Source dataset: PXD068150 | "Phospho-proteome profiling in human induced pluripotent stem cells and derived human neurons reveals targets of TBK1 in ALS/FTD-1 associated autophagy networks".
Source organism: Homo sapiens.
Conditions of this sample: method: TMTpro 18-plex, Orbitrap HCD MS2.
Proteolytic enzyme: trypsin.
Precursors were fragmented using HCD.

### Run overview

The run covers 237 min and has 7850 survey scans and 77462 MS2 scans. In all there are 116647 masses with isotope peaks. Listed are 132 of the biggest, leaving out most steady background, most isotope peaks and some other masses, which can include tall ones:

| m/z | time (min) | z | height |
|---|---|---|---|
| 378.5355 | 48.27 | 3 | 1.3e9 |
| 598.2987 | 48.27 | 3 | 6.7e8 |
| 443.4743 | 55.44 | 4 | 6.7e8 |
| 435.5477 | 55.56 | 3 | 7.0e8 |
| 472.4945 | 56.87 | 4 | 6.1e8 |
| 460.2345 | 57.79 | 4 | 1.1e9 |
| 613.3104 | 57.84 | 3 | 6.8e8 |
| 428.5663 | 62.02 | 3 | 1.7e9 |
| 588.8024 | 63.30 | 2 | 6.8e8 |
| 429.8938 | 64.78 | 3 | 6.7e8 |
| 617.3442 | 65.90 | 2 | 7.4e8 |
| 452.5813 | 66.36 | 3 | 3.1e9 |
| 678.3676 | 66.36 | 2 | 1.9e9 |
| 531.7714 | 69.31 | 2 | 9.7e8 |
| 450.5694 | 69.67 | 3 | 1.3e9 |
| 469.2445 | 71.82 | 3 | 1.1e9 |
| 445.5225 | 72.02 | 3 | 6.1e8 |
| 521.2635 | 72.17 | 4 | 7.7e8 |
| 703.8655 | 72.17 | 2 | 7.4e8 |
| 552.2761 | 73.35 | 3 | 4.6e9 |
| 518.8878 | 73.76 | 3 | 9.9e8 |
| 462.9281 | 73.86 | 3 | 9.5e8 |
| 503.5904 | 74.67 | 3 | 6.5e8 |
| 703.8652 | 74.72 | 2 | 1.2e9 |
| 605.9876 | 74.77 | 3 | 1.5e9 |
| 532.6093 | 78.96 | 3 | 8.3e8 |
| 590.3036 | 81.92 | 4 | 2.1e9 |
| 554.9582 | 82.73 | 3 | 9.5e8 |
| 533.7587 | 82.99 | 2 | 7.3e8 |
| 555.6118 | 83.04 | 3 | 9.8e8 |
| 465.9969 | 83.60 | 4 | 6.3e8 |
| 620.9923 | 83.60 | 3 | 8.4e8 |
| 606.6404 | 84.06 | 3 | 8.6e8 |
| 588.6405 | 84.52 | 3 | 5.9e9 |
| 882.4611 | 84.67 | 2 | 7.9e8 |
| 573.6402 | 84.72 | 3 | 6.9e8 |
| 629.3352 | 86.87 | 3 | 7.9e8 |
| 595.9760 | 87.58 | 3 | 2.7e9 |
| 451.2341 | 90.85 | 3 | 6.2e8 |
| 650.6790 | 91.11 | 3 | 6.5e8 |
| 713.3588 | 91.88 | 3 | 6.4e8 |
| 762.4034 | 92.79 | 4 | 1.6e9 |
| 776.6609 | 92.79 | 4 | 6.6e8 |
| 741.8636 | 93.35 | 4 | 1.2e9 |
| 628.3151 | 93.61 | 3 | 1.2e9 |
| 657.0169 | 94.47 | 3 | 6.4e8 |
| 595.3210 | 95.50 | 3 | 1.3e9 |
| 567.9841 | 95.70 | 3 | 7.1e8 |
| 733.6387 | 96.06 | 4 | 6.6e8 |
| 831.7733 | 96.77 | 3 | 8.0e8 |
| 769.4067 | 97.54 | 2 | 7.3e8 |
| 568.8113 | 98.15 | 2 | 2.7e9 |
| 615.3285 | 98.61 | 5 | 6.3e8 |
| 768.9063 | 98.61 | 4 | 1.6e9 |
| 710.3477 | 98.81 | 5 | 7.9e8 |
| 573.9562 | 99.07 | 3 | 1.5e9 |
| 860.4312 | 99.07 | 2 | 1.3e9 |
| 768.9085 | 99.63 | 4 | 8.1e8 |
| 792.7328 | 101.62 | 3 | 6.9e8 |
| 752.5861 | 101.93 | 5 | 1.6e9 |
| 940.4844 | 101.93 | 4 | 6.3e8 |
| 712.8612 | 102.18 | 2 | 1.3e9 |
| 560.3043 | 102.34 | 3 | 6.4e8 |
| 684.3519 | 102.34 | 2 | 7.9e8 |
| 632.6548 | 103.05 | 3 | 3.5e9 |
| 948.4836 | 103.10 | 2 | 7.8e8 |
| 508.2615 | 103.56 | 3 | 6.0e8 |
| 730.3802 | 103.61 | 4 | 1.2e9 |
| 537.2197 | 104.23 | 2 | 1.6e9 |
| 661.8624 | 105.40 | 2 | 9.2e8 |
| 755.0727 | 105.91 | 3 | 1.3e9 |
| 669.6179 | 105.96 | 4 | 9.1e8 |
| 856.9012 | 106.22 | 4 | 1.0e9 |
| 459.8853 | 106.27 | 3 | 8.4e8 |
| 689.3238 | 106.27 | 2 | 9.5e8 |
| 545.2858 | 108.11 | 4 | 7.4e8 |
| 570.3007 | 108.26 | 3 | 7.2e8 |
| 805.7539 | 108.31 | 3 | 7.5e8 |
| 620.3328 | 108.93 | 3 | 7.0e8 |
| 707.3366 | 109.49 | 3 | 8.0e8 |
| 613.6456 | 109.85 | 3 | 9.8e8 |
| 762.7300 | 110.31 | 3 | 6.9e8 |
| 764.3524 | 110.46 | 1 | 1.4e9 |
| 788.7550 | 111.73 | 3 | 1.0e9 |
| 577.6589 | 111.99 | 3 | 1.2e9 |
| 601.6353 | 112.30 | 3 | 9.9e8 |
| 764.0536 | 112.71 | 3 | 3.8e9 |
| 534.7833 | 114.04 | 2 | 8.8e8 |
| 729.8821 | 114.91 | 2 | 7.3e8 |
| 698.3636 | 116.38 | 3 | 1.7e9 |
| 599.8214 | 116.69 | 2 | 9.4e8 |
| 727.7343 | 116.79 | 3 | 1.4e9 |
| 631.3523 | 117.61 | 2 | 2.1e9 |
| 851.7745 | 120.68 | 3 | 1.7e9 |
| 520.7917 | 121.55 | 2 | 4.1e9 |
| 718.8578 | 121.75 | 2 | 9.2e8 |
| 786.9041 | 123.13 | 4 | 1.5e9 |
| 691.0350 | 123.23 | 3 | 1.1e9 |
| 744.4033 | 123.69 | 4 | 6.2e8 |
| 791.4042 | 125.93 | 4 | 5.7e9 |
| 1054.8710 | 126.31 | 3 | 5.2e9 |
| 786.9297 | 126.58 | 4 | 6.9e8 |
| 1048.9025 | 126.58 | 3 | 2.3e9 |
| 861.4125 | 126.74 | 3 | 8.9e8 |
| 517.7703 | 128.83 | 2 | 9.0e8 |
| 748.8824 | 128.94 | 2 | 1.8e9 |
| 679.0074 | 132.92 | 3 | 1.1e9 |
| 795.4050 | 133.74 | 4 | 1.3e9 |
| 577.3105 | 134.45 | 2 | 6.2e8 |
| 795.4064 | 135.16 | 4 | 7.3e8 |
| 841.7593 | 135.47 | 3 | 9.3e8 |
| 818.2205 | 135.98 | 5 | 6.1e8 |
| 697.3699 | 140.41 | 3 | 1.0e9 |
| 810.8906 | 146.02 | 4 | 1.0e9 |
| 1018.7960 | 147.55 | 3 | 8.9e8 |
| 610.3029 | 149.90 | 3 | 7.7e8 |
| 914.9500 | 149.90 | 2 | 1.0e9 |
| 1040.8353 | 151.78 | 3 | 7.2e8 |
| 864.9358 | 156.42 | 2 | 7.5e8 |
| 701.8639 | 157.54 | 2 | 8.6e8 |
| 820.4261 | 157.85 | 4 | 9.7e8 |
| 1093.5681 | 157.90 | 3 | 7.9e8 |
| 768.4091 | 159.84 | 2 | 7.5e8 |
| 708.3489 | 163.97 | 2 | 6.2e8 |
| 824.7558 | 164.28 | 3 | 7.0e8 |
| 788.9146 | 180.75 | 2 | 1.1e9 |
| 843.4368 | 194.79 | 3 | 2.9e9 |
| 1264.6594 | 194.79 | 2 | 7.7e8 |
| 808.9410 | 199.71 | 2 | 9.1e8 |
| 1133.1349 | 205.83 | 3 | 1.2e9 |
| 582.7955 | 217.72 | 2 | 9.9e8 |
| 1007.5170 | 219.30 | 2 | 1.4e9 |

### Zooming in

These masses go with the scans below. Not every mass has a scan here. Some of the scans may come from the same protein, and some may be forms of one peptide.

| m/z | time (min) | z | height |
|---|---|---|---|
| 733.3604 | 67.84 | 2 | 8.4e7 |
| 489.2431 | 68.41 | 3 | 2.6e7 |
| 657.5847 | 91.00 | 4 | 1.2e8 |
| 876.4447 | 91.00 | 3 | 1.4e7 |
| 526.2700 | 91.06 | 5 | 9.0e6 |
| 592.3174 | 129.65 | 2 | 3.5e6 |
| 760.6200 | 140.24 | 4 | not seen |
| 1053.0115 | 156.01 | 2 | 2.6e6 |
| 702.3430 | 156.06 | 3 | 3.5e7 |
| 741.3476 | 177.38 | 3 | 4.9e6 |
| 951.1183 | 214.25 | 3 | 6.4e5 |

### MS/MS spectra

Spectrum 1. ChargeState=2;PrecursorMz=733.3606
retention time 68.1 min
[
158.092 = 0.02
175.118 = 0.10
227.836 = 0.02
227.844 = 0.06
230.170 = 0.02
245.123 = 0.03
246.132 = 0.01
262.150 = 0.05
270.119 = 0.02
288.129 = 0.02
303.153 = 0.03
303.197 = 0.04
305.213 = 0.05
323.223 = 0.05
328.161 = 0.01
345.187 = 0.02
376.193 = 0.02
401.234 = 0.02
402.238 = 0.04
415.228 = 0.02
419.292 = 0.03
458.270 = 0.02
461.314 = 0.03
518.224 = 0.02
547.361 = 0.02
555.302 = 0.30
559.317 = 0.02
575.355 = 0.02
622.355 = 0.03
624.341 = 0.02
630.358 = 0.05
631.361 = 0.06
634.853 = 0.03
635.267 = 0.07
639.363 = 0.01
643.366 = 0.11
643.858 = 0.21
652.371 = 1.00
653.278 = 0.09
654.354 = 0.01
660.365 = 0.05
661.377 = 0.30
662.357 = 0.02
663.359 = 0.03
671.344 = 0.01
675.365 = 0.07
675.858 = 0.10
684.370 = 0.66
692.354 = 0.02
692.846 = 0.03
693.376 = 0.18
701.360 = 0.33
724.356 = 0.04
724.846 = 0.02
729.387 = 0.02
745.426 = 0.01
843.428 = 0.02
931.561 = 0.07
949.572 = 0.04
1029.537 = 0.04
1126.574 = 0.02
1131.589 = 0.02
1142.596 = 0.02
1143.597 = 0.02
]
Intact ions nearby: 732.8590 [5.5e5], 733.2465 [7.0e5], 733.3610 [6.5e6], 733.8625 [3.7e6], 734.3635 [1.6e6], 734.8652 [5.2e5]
Shortlist:
1. [TMTpro]-RNS[Phospho]TTIM[Oxidation]SR | 0.90
From: PABIR family member 2 (PABIR2, Q7Z309)
Ions assigned:
[
158.092 = 0.02 [y1-17]
175.118 = 0.10 [y1]
227.836 = 0.02 [unknown]
227.844 = 0.06 [unknown]
230.170 = 0.02 [unknown]
245.123 = 0.03 [y2-17]
246.132 = 0.01 [unknown]
262.150 = 0.05 [y2]
270.119 = 0.02 [unknown]
288.129 = 0.02 [unknown]
303.153 = 0.03 [y5-18^2+]
303.197 = 0.04 [unknown]
305.213 = 0.05 [tag ion]
323.223 = 0.05 [unknown]
328.161 = 0.01 [unknown]
345.187 = 0.02 [y3-64]
376.193 = 0.02 [unknown]
401.234 = 0.02 [unknown]
402.238 = 0.04 [unknown]
415.228 = 0.02 [unknown]
419.292 = 0.03 [unknown]
458.270 = 0.02 [y4-64]
461.314 = 0.03 [b1]
518.224 = 0.02 [unknown]
547.361 = 0.02 [a2]
555.302 = 0.30 [unknown]
559.317 = 0.02 [y5-64]
575.355 = 0.02 [b2]
622.355 = 0.03 [unknown]
624.341 = 0.02 [unknown]
630.358 = 0.05 [unknown]
631.361 = 0.06 [unknown]
634.853 = 0.03 [unknown]
635.267 = 0.07 [unknown]
639.363 = 0.01 [unknown]
643.366 = 0.11 [unknown]
643.858 = 0.21 [unknown]
652.371 = 1.00 [unknown]
653.278 = 0.09 [unknown]
654.354 = 0.01 [unknown]
660.365 = 0.05 [y6-64]
661.377 = 0.30 [unknown]
662.357 = 0.02 [unknown]
663.359 = 0.03 [unknown]
671.344 = 0.01 [unknown]
675.365 = 0.07 [unknown]
675.858 = 0.10 [unknown]
684.370 = 0.66 [precursor-98^2+]
692.354 = 0.02 [unknown]
692.846 = 0.03 [unknown]
693.376 = 0.18 [unknown]
701.360 = 0.33 [precursor-64^2+]
724.356 = 0.04 [unknown]
724.846 = 0.02 [precursor-17^2+]
729.387 = 0.02 [unknown]
745.426 = 0.01 [b4-98]
843.428 = 0.02 [unknown]
931.561 = 0.07 [unknown]
949.572 = 0.04 [unknown]
1029.537 = 0.04 [unknown]
1126.574 = 0.02 [unknown]
1131.589 = 0.02 [unknown]
1142.596 = 0.02 [unknown]
1143.597 = 0.02 [unknown]
]

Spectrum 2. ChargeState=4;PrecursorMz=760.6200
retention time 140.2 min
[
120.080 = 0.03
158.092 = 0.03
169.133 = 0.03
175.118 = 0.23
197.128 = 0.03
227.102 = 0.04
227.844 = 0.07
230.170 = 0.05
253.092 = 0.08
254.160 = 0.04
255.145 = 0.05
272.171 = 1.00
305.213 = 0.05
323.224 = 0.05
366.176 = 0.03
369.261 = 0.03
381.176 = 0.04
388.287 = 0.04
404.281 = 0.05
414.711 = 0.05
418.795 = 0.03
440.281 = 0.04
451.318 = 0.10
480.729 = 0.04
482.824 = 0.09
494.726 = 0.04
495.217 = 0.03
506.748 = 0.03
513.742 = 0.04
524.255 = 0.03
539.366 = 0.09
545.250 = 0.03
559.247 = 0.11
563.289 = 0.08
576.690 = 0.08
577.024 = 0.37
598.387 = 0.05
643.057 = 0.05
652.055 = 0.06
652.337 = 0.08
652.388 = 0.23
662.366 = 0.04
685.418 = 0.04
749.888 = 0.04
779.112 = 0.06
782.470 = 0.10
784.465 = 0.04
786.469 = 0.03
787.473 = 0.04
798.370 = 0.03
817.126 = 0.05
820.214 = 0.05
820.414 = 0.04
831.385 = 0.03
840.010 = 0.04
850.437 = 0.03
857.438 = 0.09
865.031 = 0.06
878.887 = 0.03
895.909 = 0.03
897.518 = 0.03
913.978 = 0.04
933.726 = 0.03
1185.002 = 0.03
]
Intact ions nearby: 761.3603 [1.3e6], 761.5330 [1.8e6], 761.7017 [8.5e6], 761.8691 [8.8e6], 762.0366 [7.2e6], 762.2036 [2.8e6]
Shortlist:
1. [TMTpro]-RQS[Phospho]QQLPEEDC[Carbamidomethyl]M[Oxidation]QLNPSFK[TMTpro] | 0.90
From: Inactive phospholipid phosphatase 7 (PLPP7, Q8NBV4)
Ions assigned:
[
120.080 = 0.03 [imm F]
158.092 = 0.03 [unknown]
169.133 = 0.03 [unknown]
175.118 = 0.23 [unknown]
197.128 = 0.03 [unknown]
227.102 = 0.04 [unknown]
227.844 = 0.07 [unknown]
230.170 = 0.05 [unknown]
253.092 = 0.08 [unknown]
254.160 = 0.04 [unknown]
255.145 = 0.05 [unknown]
272.171 = 1.00 [unknown]
305.213 = 0.05 [tag ion]
323.224 = 0.05 [unknown]
366.176 = 0.03 [unknown]
369.261 = 0.03 [unknown]
381.176 = 0.04 [unknown]
388.287 = 0.04 [unknown]
404.281 = 0.05 [unknown]
414.711 = 0.05 [unknown]
418.795 = 0.03 [unknown]
440.281 = 0.04 [unknown]
451.318 = 0.10 [y1]
480.729 = 0.04 [unknown]
482.824 = 0.09 [unknown]
494.726 = 0.04 [unknown]
495.217 = 0.03 [unknown]
506.748 = 0.03 [b5^2+]
513.742 = 0.04 [unknown]
524.255 = 0.03 [unknown]
539.366 = 0.09 [unknown]
545.250 = 0.03 [unknown]
559.247 = 0.11 [unknown]
563.289 = 0.08 [b6^2+]
576.690 = 0.08 [unknown]
577.024 = 0.37 [unknown]
598.387 = 0.05 [y2]
643.057 = 0.05 [unknown]
652.055 = 0.06 [unknown]
652.337 = 0.08 [unknown]
652.388 = 0.23 [unknown]
662.366 = 0.04 [unknown]
685.418 = 0.04 [y3]
749.888 = 0.04 [unknown]
779.112 = 0.06 [unknown]
782.470 = 0.10 [y4]
784.465 = 0.04 [unknown]
786.469 = 0.03 [unknown]
787.473 = 0.04 [unknown]
798.370 = 0.03 [b10^2+]
817.126 = 0.05 [unknown]
820.214 = 0.05 [unknown]
820.414 = 0.04 [unknown]
831.385 = 0.03 [unknown]
840.010 = 0.04 [unknown]
850.437 = 0.03 [unknown]
857.438 = 0.09 [unknown]
865.031 = 0.06 [unknown]
878.887 = 0.03 [unknown]
895.909 = 0.03 [unknown]
897.518 = 0.03 [unknown]
913.978 = 0.04 [unknown]
933.726 = 0.03 [unknown]
1185.002 = 0.03 [unknown]
]

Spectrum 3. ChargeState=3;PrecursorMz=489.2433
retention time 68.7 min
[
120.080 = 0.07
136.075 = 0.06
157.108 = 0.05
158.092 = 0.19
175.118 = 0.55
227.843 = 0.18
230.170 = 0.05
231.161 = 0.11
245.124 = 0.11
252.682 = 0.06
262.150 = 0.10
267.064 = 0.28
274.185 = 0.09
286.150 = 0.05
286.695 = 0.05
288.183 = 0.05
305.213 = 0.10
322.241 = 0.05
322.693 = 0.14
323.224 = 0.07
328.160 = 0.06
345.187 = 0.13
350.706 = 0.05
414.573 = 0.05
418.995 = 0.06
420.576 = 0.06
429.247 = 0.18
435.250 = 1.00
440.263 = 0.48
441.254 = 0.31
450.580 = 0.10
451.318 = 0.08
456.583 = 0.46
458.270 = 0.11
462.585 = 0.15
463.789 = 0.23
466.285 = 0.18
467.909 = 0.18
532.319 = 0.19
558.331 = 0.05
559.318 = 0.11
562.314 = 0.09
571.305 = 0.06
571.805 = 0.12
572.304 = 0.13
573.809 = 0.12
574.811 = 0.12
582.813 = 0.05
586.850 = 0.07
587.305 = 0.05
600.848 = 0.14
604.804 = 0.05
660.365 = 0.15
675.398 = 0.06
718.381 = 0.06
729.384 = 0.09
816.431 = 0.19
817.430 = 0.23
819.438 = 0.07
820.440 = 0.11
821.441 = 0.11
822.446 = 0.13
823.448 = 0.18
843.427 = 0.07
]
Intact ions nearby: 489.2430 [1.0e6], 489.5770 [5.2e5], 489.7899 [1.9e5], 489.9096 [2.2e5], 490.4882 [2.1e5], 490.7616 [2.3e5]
Shortlist:
1. [TMTpro]-RNS[Phospho]TTIM[Oxidation]SR | 0.85
2. something else | 0.15
From: PABIR family member 2 (PABIR2, Q7Z309)
Ions assigned:
[
120.080 = 0.07 [unknown]
136.075 = 0.06 [unknown]
157.108 = 0.05 [y1-18]
158.092 = 0.19 [y1-17]
175.118 = 0.55 [y1]
227.843 = 0.18 [unknown]
230.170 = 0.05 [unknown]
231.161 = 0.11 [b1^2+]
245.124 = 0.11 [y2-17]
252.682 = 0.06 [unknown]
262.150 = 0.10 [y2]
267.064 = 0.28 [unknown]
274.185 = 0.09 [unknown]
286.150 = 0.05 [unknown]
286.695 = 0.05 [unknown]
288.183 = 0.05 [b2^2+]
305.213 = 0.10 [tag ion]
322.241 = 0.05 [unknown]
322.693 = 0.14 [b3-98^2+]
323.224 = 0.07 [unknown]
328.160 = 0.06 [unknown]
345.187 = 0.13 [y3-64]
350.706 = 0.05 [unknown]
414.573 = 0.05 [unknown]
418.995 = 0.06 [unknown]
420.576 = 0.06 [unknown]
429.247 = 0.18 [unknown]
435.250 = 1.00 [unknown]
440.263 = 0.48 [unknown]
441.254 = 0.31 [unknown]
450.580 = 0.10 [unknown]
451.318 = 0.08 [unknown]
456.583 = 0.46 [precursor-98^3+]
458.270 = 0.11 [y4-64]
462.585 = 0.15 [unknown]
463.789 = 0.23 [unknown]
466.285 = 0.18 [unknown]
467.909 = 0.18 [precursor-64^3+]
532.319 = 0.19 [unknown]
558.331 = 0.05 [b2-17]
559.318 = 0.11 [y5-64]
562.314 = 0.09 [unknown]
571.305 = 0.06 [unknown]
571.805 = 0.12 [unknown]
572.304 = 0.13 [unknown]
573.809 = 0.12 [unknown]
574.811 = 0.12 [unknown]
582.813 = 0.05 [unknown]
586.850 = 0.07 [unknown]
587.305 = 0.05 [unknown]
600.848 = 0.14 [unknown]
604.804 = 0.05 [unknown]
660.365 = 0.15 [y6-64]
675.398 = 0.06 [unknown]
718.381 = 0.06 [unknown]
729.384 = 0.09 [unknown]
816.431 = 0.19 [unknown]
817.430 = 0.23 [unknown]
819.438 = 0.07 [unknown]
820.440 = 0.11 [unknown]
821.441 = 0.11 [unknown]
822.446 = 0.13 [unknown]
823.448 = 0.18 [unknown]
843.427 = 0.07 [unknown]
]

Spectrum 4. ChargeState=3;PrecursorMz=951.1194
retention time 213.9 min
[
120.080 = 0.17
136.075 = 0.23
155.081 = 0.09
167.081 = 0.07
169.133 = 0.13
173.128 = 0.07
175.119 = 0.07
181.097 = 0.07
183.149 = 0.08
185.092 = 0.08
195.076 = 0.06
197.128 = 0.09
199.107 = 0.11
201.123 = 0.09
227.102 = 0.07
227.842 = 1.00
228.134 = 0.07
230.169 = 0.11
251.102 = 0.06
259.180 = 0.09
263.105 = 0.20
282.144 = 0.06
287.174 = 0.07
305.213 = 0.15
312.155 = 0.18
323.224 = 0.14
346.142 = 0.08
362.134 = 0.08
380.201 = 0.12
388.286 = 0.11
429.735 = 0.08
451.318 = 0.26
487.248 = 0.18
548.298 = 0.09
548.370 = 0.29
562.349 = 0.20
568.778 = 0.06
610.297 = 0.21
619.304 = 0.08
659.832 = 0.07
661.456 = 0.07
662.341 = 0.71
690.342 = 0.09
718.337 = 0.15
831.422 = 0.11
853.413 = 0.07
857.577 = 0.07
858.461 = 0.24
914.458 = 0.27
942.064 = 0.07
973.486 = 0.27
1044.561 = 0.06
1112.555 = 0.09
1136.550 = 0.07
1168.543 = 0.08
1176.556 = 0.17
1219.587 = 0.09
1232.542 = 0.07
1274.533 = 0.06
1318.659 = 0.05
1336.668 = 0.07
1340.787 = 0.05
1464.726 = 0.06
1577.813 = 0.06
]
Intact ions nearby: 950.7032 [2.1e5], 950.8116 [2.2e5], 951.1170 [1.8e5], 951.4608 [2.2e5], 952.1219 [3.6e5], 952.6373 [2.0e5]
Shortlist:
1. [TMTpro]-NENPVDYTVQIPPSTTYAIT[Phospho]PM[Oxidation] | 0.80
2. something else | 0.20
From: Interleukin enhancer-binding factor 3 (ILF3, Q12906), if the peptide is right
Ions assigned:
[
120.080 = 0.17 [unknown]
136.075 = 0.23 [imm Y]
155.081 = 0.09 [unknown]
167.081 = 0.07 [unknown]
169.133 = 0.13 [unknown]
173.128 = 0.07 [unknown]
175.119 = 0.07 [unknown]
181.097 = 0.07 [unknown]
183.149 = 0.08 [unknown]
185.092 = 0.08 [unknown]
195.076 = 0.06 [unknown]
197.128 = 0.09 [unknown]
199.107 = 0.11 [y2-64]
201.123 = 0.09 [unknown]
227.102 = 0.07 [unknown]
227.842 = 1.00 [unknown]
228.134 = 0.07 [unknown]
230.169 = 0.11 [unknown]
251.102 = 0.06 [unknown]
259.180 = 0.09 [unknown]
263.105 = 0.20 [y2]
282.144 = 0.06 [int. PPS]
287.174 = 0.07 [unknown]
305.213 = 0.15 [tag ion]
312.155 = 0.18 [int. PVD]
323.224 = 0.14 [unknown]
346.142 = 0.08 [y3-98]
362.134 = 0.08 [unknown]
380.201 = 0.12 [unknown]
388.286 = 0.11 [unknown]
429.735 = 0.08 [unknown]
451.318 = 0.26 [unknown]
487.248 = 0.18 [unknown]
548.298 = 0.09 [b2]
548.370 = 0.29 [unknown]
562.349 = 0.20 [unknown]
568.778 = 0.06 [unknown]
610.297 = 0.21 [unknown]
619.304 = 0.08 [unknown]
659.832 = 0.07 [unknown]
661.456 = 0.07 [unknown]
662.341 = 0.71 [b3]
690.342 = 0.09 [unknown]
718.337 = 0.15 [unknown]
831.422 = 0.11 [unknown]
853.413 = 0.07 [unknown]
857.577 = 0.07 [unknown]
858.461 = 0.24 [b5]
914.458 = 0.27 [unknown]
942.064 = 0.07 [unknown]
973.486 = 0.27 [b6]
1044.561 = 0.06 [unknown]
1112.555 = 0.09 [unknown]
1136.550 = 0.07 [b7]
1168.543 = 0.08 [unknown]
1176.556 = 0.17 [y11-98]
1219.587 = 0.09 [b8-18]
1232.542 = 0.07 [unknown]
1274.533 = 0.06 [y11]
1318.659 = 0.05 [b9-18]
1336.668 = 0.07 [b9]
1340.787 = 0.05 [unknown]
1464.726 = 0.06 [b10]
1577.813 = 0.06 [b11]
]

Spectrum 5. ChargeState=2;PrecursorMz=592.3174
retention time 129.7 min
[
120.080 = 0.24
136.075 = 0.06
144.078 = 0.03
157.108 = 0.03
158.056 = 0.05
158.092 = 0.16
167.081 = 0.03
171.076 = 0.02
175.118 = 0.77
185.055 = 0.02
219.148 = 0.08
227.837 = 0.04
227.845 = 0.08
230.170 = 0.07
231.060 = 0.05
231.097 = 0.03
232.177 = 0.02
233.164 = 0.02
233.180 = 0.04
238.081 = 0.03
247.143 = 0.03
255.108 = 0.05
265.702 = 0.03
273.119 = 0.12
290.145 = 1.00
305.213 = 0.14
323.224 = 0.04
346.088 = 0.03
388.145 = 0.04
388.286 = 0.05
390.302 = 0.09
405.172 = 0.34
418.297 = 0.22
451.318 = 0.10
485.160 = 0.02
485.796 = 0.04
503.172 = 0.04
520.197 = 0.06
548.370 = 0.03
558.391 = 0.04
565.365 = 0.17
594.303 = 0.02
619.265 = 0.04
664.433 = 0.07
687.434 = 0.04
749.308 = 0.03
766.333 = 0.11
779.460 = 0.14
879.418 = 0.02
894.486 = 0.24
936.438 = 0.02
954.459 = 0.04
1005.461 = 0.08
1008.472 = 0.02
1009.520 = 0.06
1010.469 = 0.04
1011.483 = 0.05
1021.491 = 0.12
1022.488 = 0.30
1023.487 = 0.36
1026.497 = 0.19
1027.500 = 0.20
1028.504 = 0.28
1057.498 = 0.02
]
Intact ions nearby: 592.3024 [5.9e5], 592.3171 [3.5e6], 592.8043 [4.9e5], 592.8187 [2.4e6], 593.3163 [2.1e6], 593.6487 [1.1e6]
Shortlist:
1. [TMTpro]-IFVN[Deamidated]DDR | 0.99
From: Interleukin enhancer-binding factor 3 (ILF3, Q12906)
Ions assigned:
[
120.080 = 0.24 [imm F]
136.075 = 0.06 [unknown]
144.078 = 0.03 [unknown]
157.108 = 0.03 [y1-18]
158.056 = 0.05 [unknown]
158.092 = 0.16 [y1-17]
167.081 = 0.03 [unknown]
171.076 = 0.02 [unknown]
175.118 = 0.77 [y1]
185.055 = 0.02 [unknown]
219.148 = 0.08 [int. FV-28]
227.837 = 0.04 [unknown]
227.845 = 0.08 [unknown]
230.170 = 0.07 [unknown]
231.060 = 0.05 [int. N[Deamidated]D]
231.097 = 0.03 [unknown]
232.177 = 0.02 [unknown]
233.164 = 0.02 [unknown]
233.180 = 0.04 [unknown]
238.081 = 0.03 [unknown]
247.143 = 0.03 [int. FV]
255.108 = 0.05 [unknown]
265.702 = 0.03 [unknown]
273.119 = 0.12 [y2-17]
290.145 = 1.00 [y2]
305.213 = 0.14 [tag ion]
323.224 = 0.04 [unknown]
346.088 = 0.03 [int. N[Deamidated]DD]
388.145 = 0.04 [y3-17]
388.286 = 0.05 [unknown]
390.302 = 0.09 [a1]
405.172 = 0.34 [y3]
418.297 = 0.22 [b1]
451.318 = 0.10 [unknown]
485.160 = 0.02 [unknown]
485.796 = 0.04 [unknown]
503.172 = 0.04 [y4-17]
520.197 = 0.06 [y4]
548.370 = 0.03 [unknown]
558.391 = 0.04 [unknown]
565.365 = 0.17 [b2]
594.303 = 0.02 [unknown]
619.265 = 0.04 [y5]
664.433 = 0.07 [b3]
687.434 = 0.04 [unknown]
749.308 = 0.03 [y6-17]
766.333 = 0.11 [y6]
779.460 = 0.14 [b4]
879.418 = 0.02 [unknown]
894.486 = 0.24 [b5]
936.438 = 0.02 [unknown]
954.459 = 0.04 [unknown]
1005.461 = 0.08 [unknown]
1008.472 = 0.02 [unknown]
1009.520 = 0.06 [b6]
1010.469 = 0.04 [unknown]
1011.483 = 0.05 [unknown]
1021.491 = 0.12 [unknown]
1022.488 = 0.30 [unknown]
1023.487 = 0.36 [unknown]
1026.497 = 0.19 [unknown]
1027.500 = 0.20 [unknown]
1028.504 = 0.28 [unknown]
1057.498 = 0.02 [unknown]
]

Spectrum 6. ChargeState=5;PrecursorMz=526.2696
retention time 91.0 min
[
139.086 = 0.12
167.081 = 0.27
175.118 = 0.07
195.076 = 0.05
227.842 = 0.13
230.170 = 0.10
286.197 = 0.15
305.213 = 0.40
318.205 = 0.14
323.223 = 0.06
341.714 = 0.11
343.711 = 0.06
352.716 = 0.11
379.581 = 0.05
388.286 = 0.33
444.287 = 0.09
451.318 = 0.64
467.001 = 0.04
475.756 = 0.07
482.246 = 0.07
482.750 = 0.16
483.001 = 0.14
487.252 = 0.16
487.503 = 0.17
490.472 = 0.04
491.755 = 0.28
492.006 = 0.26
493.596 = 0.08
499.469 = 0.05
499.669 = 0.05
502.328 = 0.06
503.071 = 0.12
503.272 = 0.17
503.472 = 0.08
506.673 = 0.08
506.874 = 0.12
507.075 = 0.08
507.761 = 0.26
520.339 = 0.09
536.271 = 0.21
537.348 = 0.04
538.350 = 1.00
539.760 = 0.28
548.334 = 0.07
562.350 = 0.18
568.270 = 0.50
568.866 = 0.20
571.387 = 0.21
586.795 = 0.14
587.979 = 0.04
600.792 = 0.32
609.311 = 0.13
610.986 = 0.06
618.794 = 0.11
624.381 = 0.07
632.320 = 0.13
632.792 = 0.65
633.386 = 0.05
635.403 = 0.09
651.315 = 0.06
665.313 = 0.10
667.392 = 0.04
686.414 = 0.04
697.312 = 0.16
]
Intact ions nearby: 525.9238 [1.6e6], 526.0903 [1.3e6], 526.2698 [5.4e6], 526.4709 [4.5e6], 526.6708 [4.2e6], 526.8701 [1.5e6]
Shortlist:
1. [TMTpro]-RPM[Oxidation]EEDGEEK[TMTpro]S[Phospho]PSK[TMTpro] | 0.99
From: Interleukin enhancer-binding factor 3 (ILF3, Q12906)
Ions assigned:
[
139.086 = 0.12 [unknown]
167.081 = 0.27 [unknown]
175.118 = 0.07 [unknown]
195.076 = 0.05 [unknown]
227.842 = 0.13 [unknown]
230.170 = 0.10 [unknown]
286.197 = 0.15 [unknown]
305.213 = 0.40 [tag ion]
318.205 = 0.14 [y3^2+]
323.223 = 0.06 [unknown]
341.714 = 0.11 [unknown]
343.711 = 0.06 [unknown]
352.716 = 0.11 [y4-98^2+]
379.581 = 0.05 [unknown]
388.286 = 0.33 [unknown]
444.287 = 0.09 [unknown]
451.318 = 0.64 [y1]
467.001 = 0.04 [unknown]
475.756 = 0.07 [unknown]
482.246 = 0.07 [b5^2+]
482.750 = 0.16 [unknown]
483.001 = 0.14 [unknown]
487.252 = 0.16 [unknown]
487.503 = 0.17 [unknown]
490.472 = 0.04 [unknown]
491.755 = 0.28 [unknown]
492.006 = 0.26 [unknown]
493.596 = 0.08 [unknown]
499.469 = 0.05 [unknown]
499.669 = 0.05 [unknown]
502.328 = 0.06 [unknown]
503.071 = 0.12 [unknown]
503.272 = 0.17 [unknown]
503.472 = 0.08 [unknown]
506.673 = 0.08 [precursor-98^5+]
506.874 = 0.12 [precursor-98^5+ 13C]
507.075 = 0.08 [precursor-98^5+ 13C2]
507.761 = 0.26 [unknown]
520.339 = 0.09 [y2-18]
536.271 = 0.21 [unknown]
537.348 = 0.04 [unknown]
538.350 = 1.00 [y2]
539.760 = 0.28 [b6^2+]
548.334 = 0.07 [unknown]
562.350 = 0.18 [int. EK[TMTpro]]
568.270 = 0.50 [b7^2+]
568.866 = 0.20 [y5-98^2+]
571.387 = 0.21 [unknown]
586.795 = 0.14 [unknown]
587.979 = 0.04 [unknown]
600.792 = 0.32 [unknown]
609.311 = 0.13 [b10^3+]
610.986 = 0.06 [unknown]
618.794 = 0.11 [unknown]
624.381 = 0.07 [unknown]
632.320 = 0.13 [unknown]
632.792 = 0.65 [b8^2+]
633.386 = 0.05 [y6-98^2+]
635.403 = 0.09 [y3]
651.315 = 0.06 [unknown]
665.313 = 0.10 [unknown]
667.392 = 0.04 [unknown]
686.414 = 0.04 [unknown]
697.312 = 0.16 [b9^2+]
]

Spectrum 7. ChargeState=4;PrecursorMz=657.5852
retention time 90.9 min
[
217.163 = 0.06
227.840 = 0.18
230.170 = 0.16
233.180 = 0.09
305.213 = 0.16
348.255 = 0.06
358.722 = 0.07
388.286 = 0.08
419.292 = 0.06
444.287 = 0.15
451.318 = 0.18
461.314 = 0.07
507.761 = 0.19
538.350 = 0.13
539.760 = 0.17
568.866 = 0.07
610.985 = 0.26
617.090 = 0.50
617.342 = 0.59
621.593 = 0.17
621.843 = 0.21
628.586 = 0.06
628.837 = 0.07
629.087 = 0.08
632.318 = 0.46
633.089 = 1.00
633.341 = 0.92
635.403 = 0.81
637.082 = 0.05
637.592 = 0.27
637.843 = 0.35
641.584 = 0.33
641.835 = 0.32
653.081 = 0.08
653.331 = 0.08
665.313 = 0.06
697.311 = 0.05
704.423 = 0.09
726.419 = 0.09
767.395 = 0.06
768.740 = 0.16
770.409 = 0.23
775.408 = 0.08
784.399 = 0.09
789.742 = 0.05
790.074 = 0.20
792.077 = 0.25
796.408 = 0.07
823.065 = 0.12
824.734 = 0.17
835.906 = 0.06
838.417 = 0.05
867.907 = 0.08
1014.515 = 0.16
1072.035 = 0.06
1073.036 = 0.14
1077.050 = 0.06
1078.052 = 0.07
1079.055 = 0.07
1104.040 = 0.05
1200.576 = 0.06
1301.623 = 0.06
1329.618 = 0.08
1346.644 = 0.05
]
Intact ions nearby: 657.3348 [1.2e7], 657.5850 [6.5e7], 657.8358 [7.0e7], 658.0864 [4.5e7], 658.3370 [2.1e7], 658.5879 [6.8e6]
The same neutral mass as scan 6, at another charge and at about the same time. The peaks in common include scan 6's b6^2+, b9^2+, y1, y2 and y3.
Shortlist:
1. [TMTpro]-RPM[Oxidation]EEDGEEK[TMTpro]S[Phospho]PSK[TMTpro] | 0.99
From: Interleukin enhancer-binding factor 3 (ILF3, Q12906)
Ions assigned:
[
217.163 = 0.06 [unknown]
227.840 = 0.18 [unknown]
230.170 = 0.16 [unknown]
233.180 = 0.09 [unknown]
305.213 = 0.16 [tag ion]
348.255 = 0.06 [unknown]
358.722 = 0.07 [unknown]
388.286 = 0.08 [unknown]
419.292 = 0.06 [unknown]
444.287 = 0.15 [unknown]
451.318 = 0.18 [y1]
461.314 = 0.07 [b1]
507.761 = 0.19 [unknown]
538.350 = 0.13 [y2]
539.760 = 0.17 [b6^2+]
568.866 = 0.07 [y5-98^2+]
610.985 = 0.26 [unknown]
617.090 = 0.50 [unknown]
617.342 = 0.59 [unknown]
621.593 = 0.17 [unknown]
621.843 = 0.21 [unknown]
628.586 = 0.06 [unknown]
628.837 = 0.07 [unknown]
629.087 = 0.08 [unknown]
632.318 = 0.46 [unknown]
633.089 = 1.00 [precursor-98^4+]
633.341 = 0.92 [precursor-98^4+ 13C]
635.403 = 0.81 [y3]
637.082 = 0.05 [unknown]
637.592 = 0.27 [unknown]
637.843 = 0.35 [unknown]
641.584 = 0.33 [precursor-64^4+]
641.835 = 0.32 [precursor-64^4+ 13C]
653.081 = 0.08 [precursor-18^4+]
653.331 = 0.08 [precursor-17^4+]
665.313 = 0.06 [unknown]
697.311 = 0.05 [b9^2+]
704.423 = 0.09 [y4-98]
726.419 = 0.09 [y8-98^2+]
767.395 = 0.06 [unknown]
768.740 = 0.16 [unknown]
770.409 = 0.23 [unknown]
775.408 = 0.08 [y8^2+]
784.399 = 0.09 [unknown]
789.742 = 0.05 [unknown]
790.074 = 0.20 [unknown]
792.077 = 0.25 [unknown]
796.408 = 0.07 [unknown]
823.065 = 0.12 [unknown]
824.734 = 0.17 [unknown]
835.906 = 0.06 [unknown]
838.417 = 0.05 [unknown]
867.907 = 0.08 [unknown]
1014.515 = 0.16 [b6-64]
1072.035 = 0.06 [unknown]
1073.036 = 0.14 [unknown]
1077.050 = 0.06 [unknown]
1078.052 = 0.07 [unknown]
1079.055 = 0.07 [unknown]
1104.040 = 0.05 [unknown]
1200.576 = 0.06 [b8-64]
1301.623 = 0.06 [unknown]
1329.618 = 0.08 [b9-64]
1346.644 = 0.05 [unknown]
]

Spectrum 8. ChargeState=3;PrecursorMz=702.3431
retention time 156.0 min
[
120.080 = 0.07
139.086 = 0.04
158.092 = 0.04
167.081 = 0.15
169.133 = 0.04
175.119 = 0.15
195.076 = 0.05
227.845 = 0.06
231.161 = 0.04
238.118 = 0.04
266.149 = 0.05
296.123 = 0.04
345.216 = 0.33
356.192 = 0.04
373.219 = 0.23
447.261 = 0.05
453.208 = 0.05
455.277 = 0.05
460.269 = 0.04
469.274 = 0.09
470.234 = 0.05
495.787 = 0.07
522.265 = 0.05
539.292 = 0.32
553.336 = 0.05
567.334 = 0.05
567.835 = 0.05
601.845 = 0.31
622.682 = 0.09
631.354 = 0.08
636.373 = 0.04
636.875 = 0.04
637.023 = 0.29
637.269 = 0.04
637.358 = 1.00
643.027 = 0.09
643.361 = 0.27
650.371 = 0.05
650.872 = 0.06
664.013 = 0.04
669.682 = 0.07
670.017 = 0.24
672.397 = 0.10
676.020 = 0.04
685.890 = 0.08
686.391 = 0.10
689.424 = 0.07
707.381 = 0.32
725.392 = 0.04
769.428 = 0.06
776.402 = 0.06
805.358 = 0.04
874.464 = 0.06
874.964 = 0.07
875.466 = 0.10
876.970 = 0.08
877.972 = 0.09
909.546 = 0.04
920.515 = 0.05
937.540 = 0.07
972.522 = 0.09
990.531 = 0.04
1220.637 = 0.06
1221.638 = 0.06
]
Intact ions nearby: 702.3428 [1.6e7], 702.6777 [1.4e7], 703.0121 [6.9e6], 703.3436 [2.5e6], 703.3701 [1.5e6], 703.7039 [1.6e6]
Shortlist:
1. [TMTpro]-RIDFTPVS[Phospho]PAPS[Phospho]PTR | 0.99
From: PABIR family member 2 (PABIR2, Q7Z309)
Ions assigned:
[
120.080 = 0.07 [imm F]
139.086 = 0.04 [unknown]
158.092 = 0.04 [y1-17]
167.081 = 0.15 [unknown]
169.133 = 0.04 [unknown]
175.119 = 0.15 [y1]
195.076 = 0.05 [unknown]
227.845 = 0.06 [unknown]
231.161 = 0.04 [b1^2+]
238.118 = 0.04 [unknown]
266.149 = 0.05 [int. PAP]
296.123 = 0.04 [unknown]
345.216 = 0.33 [b3^2+]
356.192 = 0.04 [y3-17]
373.219 = 0.23 [y3]
447.261 = 0.05 [unknown]
453.208 = 0.05 [unknown]
455.277 = 0.05 [unknown]
460.269 = 0.04 [b5-18^2+]
469.274 = 0.09 [b5^2+]
470.234 = 0.05 [unknown]
495.787 = 0.07 [unknown]
522.265 = 0.05 [unknown]
539.292 = 0.32 [y5-98]
553.336 = 0.05 [unknown]
567.334 = 0.05 [b7^2+]
567.835 = 0.05 [b7^2+ 13C]
601.845 = 0.31 [b8-98^2+]
622.682 = 0.09 [unknown]
631.354 = 0.08 [unknown]
636.373 = 0.04 [unknown]
636.875 = 0.04 [unknown]
637.023 = 0.29 [unknown]
637.269 = 0.04 [y5]
637.358 = 1.00 [unknown]
643.027 = 0.09 [unknown]
643.361 = 0.27 [unknown]
650.371 = 0.05 [b9-98^2+]
650.872 = 0.06 [b9-98^2+ 13C]
664.013 = 0.04 [unknown]
669.682 = 0.07 [precursor-98^3+]
670.017 = 0.24 [unknown]
672.397 = 0.10 [b3-17]
676.020 = 0.04 [unknown]
685.890 = 0.08 [b10-98^2+]
686.391 = 0.10 [b10-98^2+ 13C]
689.424 = 0.07 [b3]
707.381 = 0.32 [y7-98]
725.392 = 0.04 [unknown]
769.428 = 0.06 [unknown]
776.402 = 0.06 [unknown]
805.358 = 0.04 [y7]
874.464 = 0.06 [unknown]
874.964 = 0.07 [unknown]
875.466 = 0.10 [unknown]
876.970 = 0.08 [unknown]
877.972 = 0.09 [unknown]
909.546 = 0.04 [a5]
920.515 = 0.05 [b5-17]
937.540 = 0.07 [b5]
972.522 = 0.09 [unknown]
990.531 = 0.04 [unknown]
1220.637 = 0.06 [unknown]
1221.638 = 0.06 [unknown]
]

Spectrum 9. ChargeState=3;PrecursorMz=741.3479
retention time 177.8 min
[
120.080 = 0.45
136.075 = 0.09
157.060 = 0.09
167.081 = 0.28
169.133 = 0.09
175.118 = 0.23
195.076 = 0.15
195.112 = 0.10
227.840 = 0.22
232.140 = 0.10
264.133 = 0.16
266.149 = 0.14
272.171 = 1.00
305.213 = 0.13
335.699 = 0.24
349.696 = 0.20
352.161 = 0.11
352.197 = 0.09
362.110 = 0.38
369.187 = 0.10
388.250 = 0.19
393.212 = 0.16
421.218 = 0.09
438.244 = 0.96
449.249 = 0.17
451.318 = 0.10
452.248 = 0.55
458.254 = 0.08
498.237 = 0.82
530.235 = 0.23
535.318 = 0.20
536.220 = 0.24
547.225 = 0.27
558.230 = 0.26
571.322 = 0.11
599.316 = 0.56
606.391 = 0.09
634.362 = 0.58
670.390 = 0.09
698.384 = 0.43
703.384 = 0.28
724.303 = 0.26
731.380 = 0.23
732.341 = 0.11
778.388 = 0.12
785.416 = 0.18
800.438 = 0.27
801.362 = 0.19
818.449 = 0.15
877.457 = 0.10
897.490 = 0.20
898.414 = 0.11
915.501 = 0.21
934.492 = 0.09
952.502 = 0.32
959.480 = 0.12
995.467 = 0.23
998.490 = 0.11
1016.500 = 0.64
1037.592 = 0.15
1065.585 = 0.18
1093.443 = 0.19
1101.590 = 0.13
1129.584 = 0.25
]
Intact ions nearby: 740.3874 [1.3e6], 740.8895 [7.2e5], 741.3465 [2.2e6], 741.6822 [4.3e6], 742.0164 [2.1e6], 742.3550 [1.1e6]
Shortlist:
1. [TMTpro]-M[Oxidation]FVSSSGLPPS[Phospho]PVPS[Phospho]PR | 0.99
From: PABIR family member 2 (PABIR2, Q7Z309)
Ions assigned:
[
120.080 = 0.45 [imm F]
136.075 = 0.09 [unknown]
157.060 = 0.09 [unknown]
167.081 = 0.28 [unknown]
169.133 = 0.09 [unknown]
175.118 = 0.23 [y1]
195.076 = 0.15 [unknown]
195.112 = 0.10 [int. PP]
227.840 = 0.22 [unknown]
232.140 = 0.10 [unknown]
264.133 = 0.16 [unknown]
266.149 = 0.14 [unknown]
272.171 = 1.00 [y2]
305.213 = 0.13 [tag ion]
335.699 = 0.24 [unknown]
349.696 = 0.20 [unknown]
352.161 = 0.11 [unknown]
352.197 = 0.09 [unknown]
362.110 = 0.38 [int. PPS[Phospho]]
369.187 = 0.10 [unknown]
388.250 = 0.19 [unknown]
393.212 = 0.16 [unknown]
421.218 = 0.09 [unknown]
438.244 = 0.96 [y4-98]
449.249 = 0.17 [unknown]
451.318 = 0.10 [unknown]
452.248 = 0.55 [b1]
458.254 = 0.08 [unknown]
498.237 = 0.82 [y9-98^2+]
530.235 = 0.23 [unknown]
535.318 = 0.20 [b2-64]
536.220 = 0.24 [y4]
547.225 = 0.27 [y9^2+]
558.230 = 0.26 [int. PPS[Phospho]PV]
571.322 = 0.11 [a2]
599.316 = 0.56 [b2]
606.391 = 0.09 [unknown]
634.362 = 0.58 [y6-98]
670.390 = 0.09 [a3]
698.384 = 0.43 [b3]
703.384 = 0.28 [unknown]
724.303 = 0.26 [unknown]
731.380 = 0.23 [unknown]
732.341 = 0.11 [y6]
778.388 = 0.12 [unknown]
785.416 = 0.18 [b4]
800.438 = 0.27 [unknown]
801.362 = 0.19 [y7-98]
818.449 = 0.15 [unknown]
877.457 = 0.10 [unknown]
897.490 = 0.20 [unknown]
898.414 = 0.11 [y8-98]
915.501 = 0.21 [unknown]
934.492 = 0.09 [unknown]
952.502 = 0.32 [b7-64]
959.480 = 0.12 [b6]
995.467 = 0.23 [y9-98]
998.490 = 0.11 [b7-18]
1016.500 = 0.64 [b7]
1037.592 = 0.15 [unknown]
1065.585 = 0.18 [b8-64]
1093.443 = 0.19 [y9]
1101.590 = 0.13 [a8]
1129.584 = 0.25 [b8]
]

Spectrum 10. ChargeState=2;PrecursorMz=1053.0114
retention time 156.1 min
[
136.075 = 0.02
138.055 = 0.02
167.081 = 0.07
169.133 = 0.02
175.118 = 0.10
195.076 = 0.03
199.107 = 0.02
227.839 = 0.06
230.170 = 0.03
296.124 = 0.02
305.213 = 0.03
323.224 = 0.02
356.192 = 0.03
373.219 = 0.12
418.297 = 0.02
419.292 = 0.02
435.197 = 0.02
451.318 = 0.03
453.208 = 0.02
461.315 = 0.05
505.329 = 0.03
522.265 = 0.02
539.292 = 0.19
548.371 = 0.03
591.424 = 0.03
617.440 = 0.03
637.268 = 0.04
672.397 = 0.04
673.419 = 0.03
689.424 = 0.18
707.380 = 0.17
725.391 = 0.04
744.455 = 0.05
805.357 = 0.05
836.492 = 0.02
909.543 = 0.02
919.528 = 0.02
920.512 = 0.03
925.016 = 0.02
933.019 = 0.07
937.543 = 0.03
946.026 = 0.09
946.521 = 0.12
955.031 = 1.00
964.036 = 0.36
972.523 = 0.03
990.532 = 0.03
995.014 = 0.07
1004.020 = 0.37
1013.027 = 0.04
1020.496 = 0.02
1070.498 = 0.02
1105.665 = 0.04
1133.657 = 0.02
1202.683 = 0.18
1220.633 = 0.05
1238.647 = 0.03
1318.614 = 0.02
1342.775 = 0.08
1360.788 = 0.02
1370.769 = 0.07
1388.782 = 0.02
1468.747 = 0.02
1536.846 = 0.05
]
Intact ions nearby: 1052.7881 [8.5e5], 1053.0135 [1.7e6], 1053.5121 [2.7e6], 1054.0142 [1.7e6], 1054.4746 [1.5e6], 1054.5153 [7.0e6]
The same neutral mass as scan 8, in a different charge state and at about the same time. Shared peaks include that scan's b3, b5, y1, y3, y5 and y7.
Shortlist:
1. [TMTpro]-RIDFTPVS[Phospho]PAPS[Phospho]PTR | 0.99
From: PABIR family member 2 (PABIR2, Q7Z309)
Ions assigned:
[
136.075 = 0.02 [unknown]
138.055 = 0.02 [unknown]
167.081 = 0.07 [unknown]
169.133 = 0.02 [unknown]
175.118 = 0.10 [y1]
195.076 = 0.03 [unknown]
199.107 = 0.02 [unknown]
227.839 = 0.06 [unknown]
230.170 = 0.03 [unknown]
296.124 = 0.02 [unknown]
305.213 = 0.03 [tag ion]
323.224 = 0.02 [unknown]
356.192 = 0.03 [y3-17]
373.219 = 0.12 [y3]
418.297 = 0.02 [unknown]
419.292 = 0.02 [unknown]
435.197 = 0.02 [unknown]
451.318 = 0.03 [unknown]
453.208 = 0.02 [unknown]
461.315 = 0.05 [b1]
505.329 = 0.03 [unknown]
522.265 = 0.02 [unknown]
539.292 = 0.19 [y5-98]
548.371 = 0.03 [unknown]
591.424 = 0.03 [unknown]
617.440 = 0.03 [unknown]
637.268 = 0.04 [y5]
672.397 = 0.04 [b3-17]
673.419 = 0.03 [unknown]
689.424 = 0.18 [b3]
707.380 = 0.17 [y7-98]
725.391 = 0.04 [unknown]
744.455 = 0.05 [unknown]
805.357 = 0.05 [y7]
836.492 = 0.02 [b4]
909.543 = 0.02 [a5]
919.528 = 0.02 [b5-18]
920.512 = 0.03 [b5-17]
925.016 = 0.02 [unknown]
933.019 = 0.07 [unknown]
937.543 = 0.03 [b5]
946.026 = 0.09 [unknown]
946.521 = 0.12 [unknown]
955.031 = 1.00 [unknown]
964.036 = 0.36 [unknown]
972.523 = 0.03 [unknown]
990.532 = 0.03 [unknown]
995.014 = 0.07 [unknown]
1004.020 = 0.37 [precursor-98^2+]
1013.027 = 0.04 [unknown]
1020.496 = 0.02 [unknown]
1070.498 = 0.02 [y10-98]
1105.665 = 0.04 [a7]
1133.657 = 0.02 [b7]
1202.683 = 0.18 [b8-98]
1220.633 = 0.05 [unknown]
1238.647 = 0.03 [unknown]
1318.614 = 0.02 [y12-98]
1342.775 = 0.08 [unknown]
1360.788 = 0.02 [unknown]
1370.769 = 0.07 [b10-98]
1388.782 = 0.02 [unknown]
1468.747 = 0.02 [b10]
1536.846 = 0.05 [unknown]
]

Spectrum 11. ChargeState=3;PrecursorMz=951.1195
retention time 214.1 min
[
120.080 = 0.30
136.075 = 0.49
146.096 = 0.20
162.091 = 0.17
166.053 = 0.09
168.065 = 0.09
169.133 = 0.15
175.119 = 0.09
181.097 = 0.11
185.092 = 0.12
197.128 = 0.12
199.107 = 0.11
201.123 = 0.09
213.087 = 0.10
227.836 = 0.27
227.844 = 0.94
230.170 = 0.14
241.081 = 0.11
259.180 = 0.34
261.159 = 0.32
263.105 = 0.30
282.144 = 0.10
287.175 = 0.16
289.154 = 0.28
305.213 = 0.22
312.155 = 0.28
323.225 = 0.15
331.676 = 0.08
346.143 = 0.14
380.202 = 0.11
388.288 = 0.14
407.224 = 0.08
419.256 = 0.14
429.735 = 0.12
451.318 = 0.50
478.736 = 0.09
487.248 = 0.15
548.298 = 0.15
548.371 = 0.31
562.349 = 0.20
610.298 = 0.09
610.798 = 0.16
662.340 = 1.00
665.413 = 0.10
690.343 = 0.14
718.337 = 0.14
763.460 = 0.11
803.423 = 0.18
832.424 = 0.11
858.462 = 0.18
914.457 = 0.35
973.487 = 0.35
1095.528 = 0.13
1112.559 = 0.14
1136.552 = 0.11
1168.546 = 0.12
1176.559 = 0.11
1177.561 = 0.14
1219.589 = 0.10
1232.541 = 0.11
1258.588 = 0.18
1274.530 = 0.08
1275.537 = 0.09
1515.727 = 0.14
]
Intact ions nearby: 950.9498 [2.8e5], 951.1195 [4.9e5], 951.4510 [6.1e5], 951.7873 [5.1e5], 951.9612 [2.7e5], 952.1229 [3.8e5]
Shortlist:
1. [TMTpro]-NENPVDYTVQIPPSTTYAIT[Phospho]PM[Oxidation] | 0.80
2. something else | 0.20
From: Interleukin enhancer-binding factor 3 (ILF3, Q12906), if the peptide is right
Ions assigned:
[
120.080 = 0.30 [unknown]
136.075 = 0.49 [imm Y]
146.096 = 0.20 [unknown]
162.091 = 0.17 [unknown]
166.053 = 0.09 [y1]
168.065 = 0.09 [unknown]
169.133 = 0.15 [unknown]
175.119 = 0.09 [unknown]
181.097 = 0.11 [unknown]
185.092 = 0.12 [unknown]
197.128 = 0.12 [unknown]
199.107 = 0.11 [y2-64]
201.123 = 0.09 [unknown]
213.087 = 0.10 [unknown]
227.836 = 0.27 [unknown]
227.844 = 0.94 [unknown]
230.170 = 0.14 [unknown]
241.081 = 0.11 [unknown]
259.180 = 0.34 [unknown]
261.159 = 0.32 [unknown]
263.105 = 0.30 [y2]
282.144 = 0.10 [int. PPS]
287.175 = 0.16 [unknown]
289.154 = 0.28 [unknown]
305.213 = 0.22 [tag ion]
312.155 = 0.28 [int. PVD]
323.225 = 0.15 [unknown]
331.676 = 0.08 [unknown]
346.143 = 0.14 [y3-98]
380.202 = 0.11 [unknown]
388.288 = 0.14 [unknown]
407.224 = 0.08 [unknown]
419.256 = 0.14 [b1]
429.735 = 0.12 [unknown]
451.318 = 0.50 [unknown]
478.736 = 0.09 [unknown]
487.248 = 0.15 [unknown]
548.298 = 0.15 [b2]
548.371 = 0.31 [unknown]
562.349 = 0.20 [unknown]
610.298 = 0.09 [unknown]
610.798 = 0.16 [unknown]
662.340 = 1.00 [b3]
665.413 = 0.10 [unknown]
690.343 = 0.14 [unknown]
718.337 = 0.14 [unknown]
763.460 = 0.11 [unknown]
803.423 = 0.18 [unknown]
832.424 = 0.11 [unknown]
858.462 = 0.18 [b5]
914.457 = 0.35 [unknown]
973.487 = 0.35 [b6]
1095.528 = 0.13 [unknown]
1112.559 = 0.14 [unknown]
1136.552 = 0.11 [b7]
1168.546 = 0.12 [unknown]
1176.559 = 0.11 [y11-98]
1177.561 = 0.14 [y11-98 13C]
1219.589 = 0.10 [b8-18]
1232.541 = 0.11 [unknown]
1258.588 = 0.18 [unknown]
1274.530 = 0.08 [y11]
1275.537 = 0.09 [y11 13C]
1515.727 = 0.14 [unknown]
]

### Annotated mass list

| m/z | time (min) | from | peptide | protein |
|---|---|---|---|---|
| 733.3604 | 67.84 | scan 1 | [TMTpro]-RNS[Phospho]TTIM[Oxidation]SR | PABIR2 |
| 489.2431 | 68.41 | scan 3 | [TMTpro]-RNS[Phospho]TTIM[Oxidation]SR | PABIR2 |
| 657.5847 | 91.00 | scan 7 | [TMTpro]-RPM[Oxidation]EEDGEEK[TMTpro]S[Phospho]PSK[TMTpro] | ILF3 |
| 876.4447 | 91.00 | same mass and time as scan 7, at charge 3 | [TMTpro]-RPM[Oxidation]EEDGEEK[TMTpro]S[Phospho]PSK[TMTpro] | ILF3 |
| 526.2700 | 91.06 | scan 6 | [TMTpro]-RPM[Oxidation]EEDGEEK[TMTpro]S[Phospho]PSK[TMTpro] | ILF3 |
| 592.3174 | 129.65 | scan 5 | [TMTpro]-IFVN[Deamidated]DDR | ILF3 |
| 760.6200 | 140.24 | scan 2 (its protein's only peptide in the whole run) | [TMTpro]-RQS[Phospho]QQLPEEDC[Carbamidomethyl]M[Oxidation]QLNPSFK[TMTpro] | PLPP7 (rests on one peptide) |
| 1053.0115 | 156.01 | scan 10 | [TMTpro]-RIDFTPVS[Phospho]PAPS[Phospho]PTR | PABIR2 |
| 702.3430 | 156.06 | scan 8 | [TMTpro]-RIDFTPVS[Phospho]PAPS[Phospho]PTR | PABIR2 |
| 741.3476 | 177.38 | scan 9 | [TMTpro]-M[Oxidation]FVSSSGLPPS[Phospho]PVPS[Phospho]PR | PABIR2 |
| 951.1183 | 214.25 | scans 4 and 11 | [TMTpro]-NENPVDYTVQIPPSTTYAIT[Phospho]PM[Oxidation] (uncertain) | ILF3, if the peptide is right |

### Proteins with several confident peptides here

- Scans 1, 3, 8, 9 and 10: 3 peptides of PABIR family member 2 (PABIR2, Q7Z309). These scans cover residues 48-56, 108-122 and 127-143 of its 247 residues.
- Scans 5, 6 and 7: 2 peptides of Interleukin enhancer-binding factor 3 (ILF3, Q12906). These scans cover residues 6-12 and 372-385 of its 894 residues. Scans 4 and 11 may belong here too.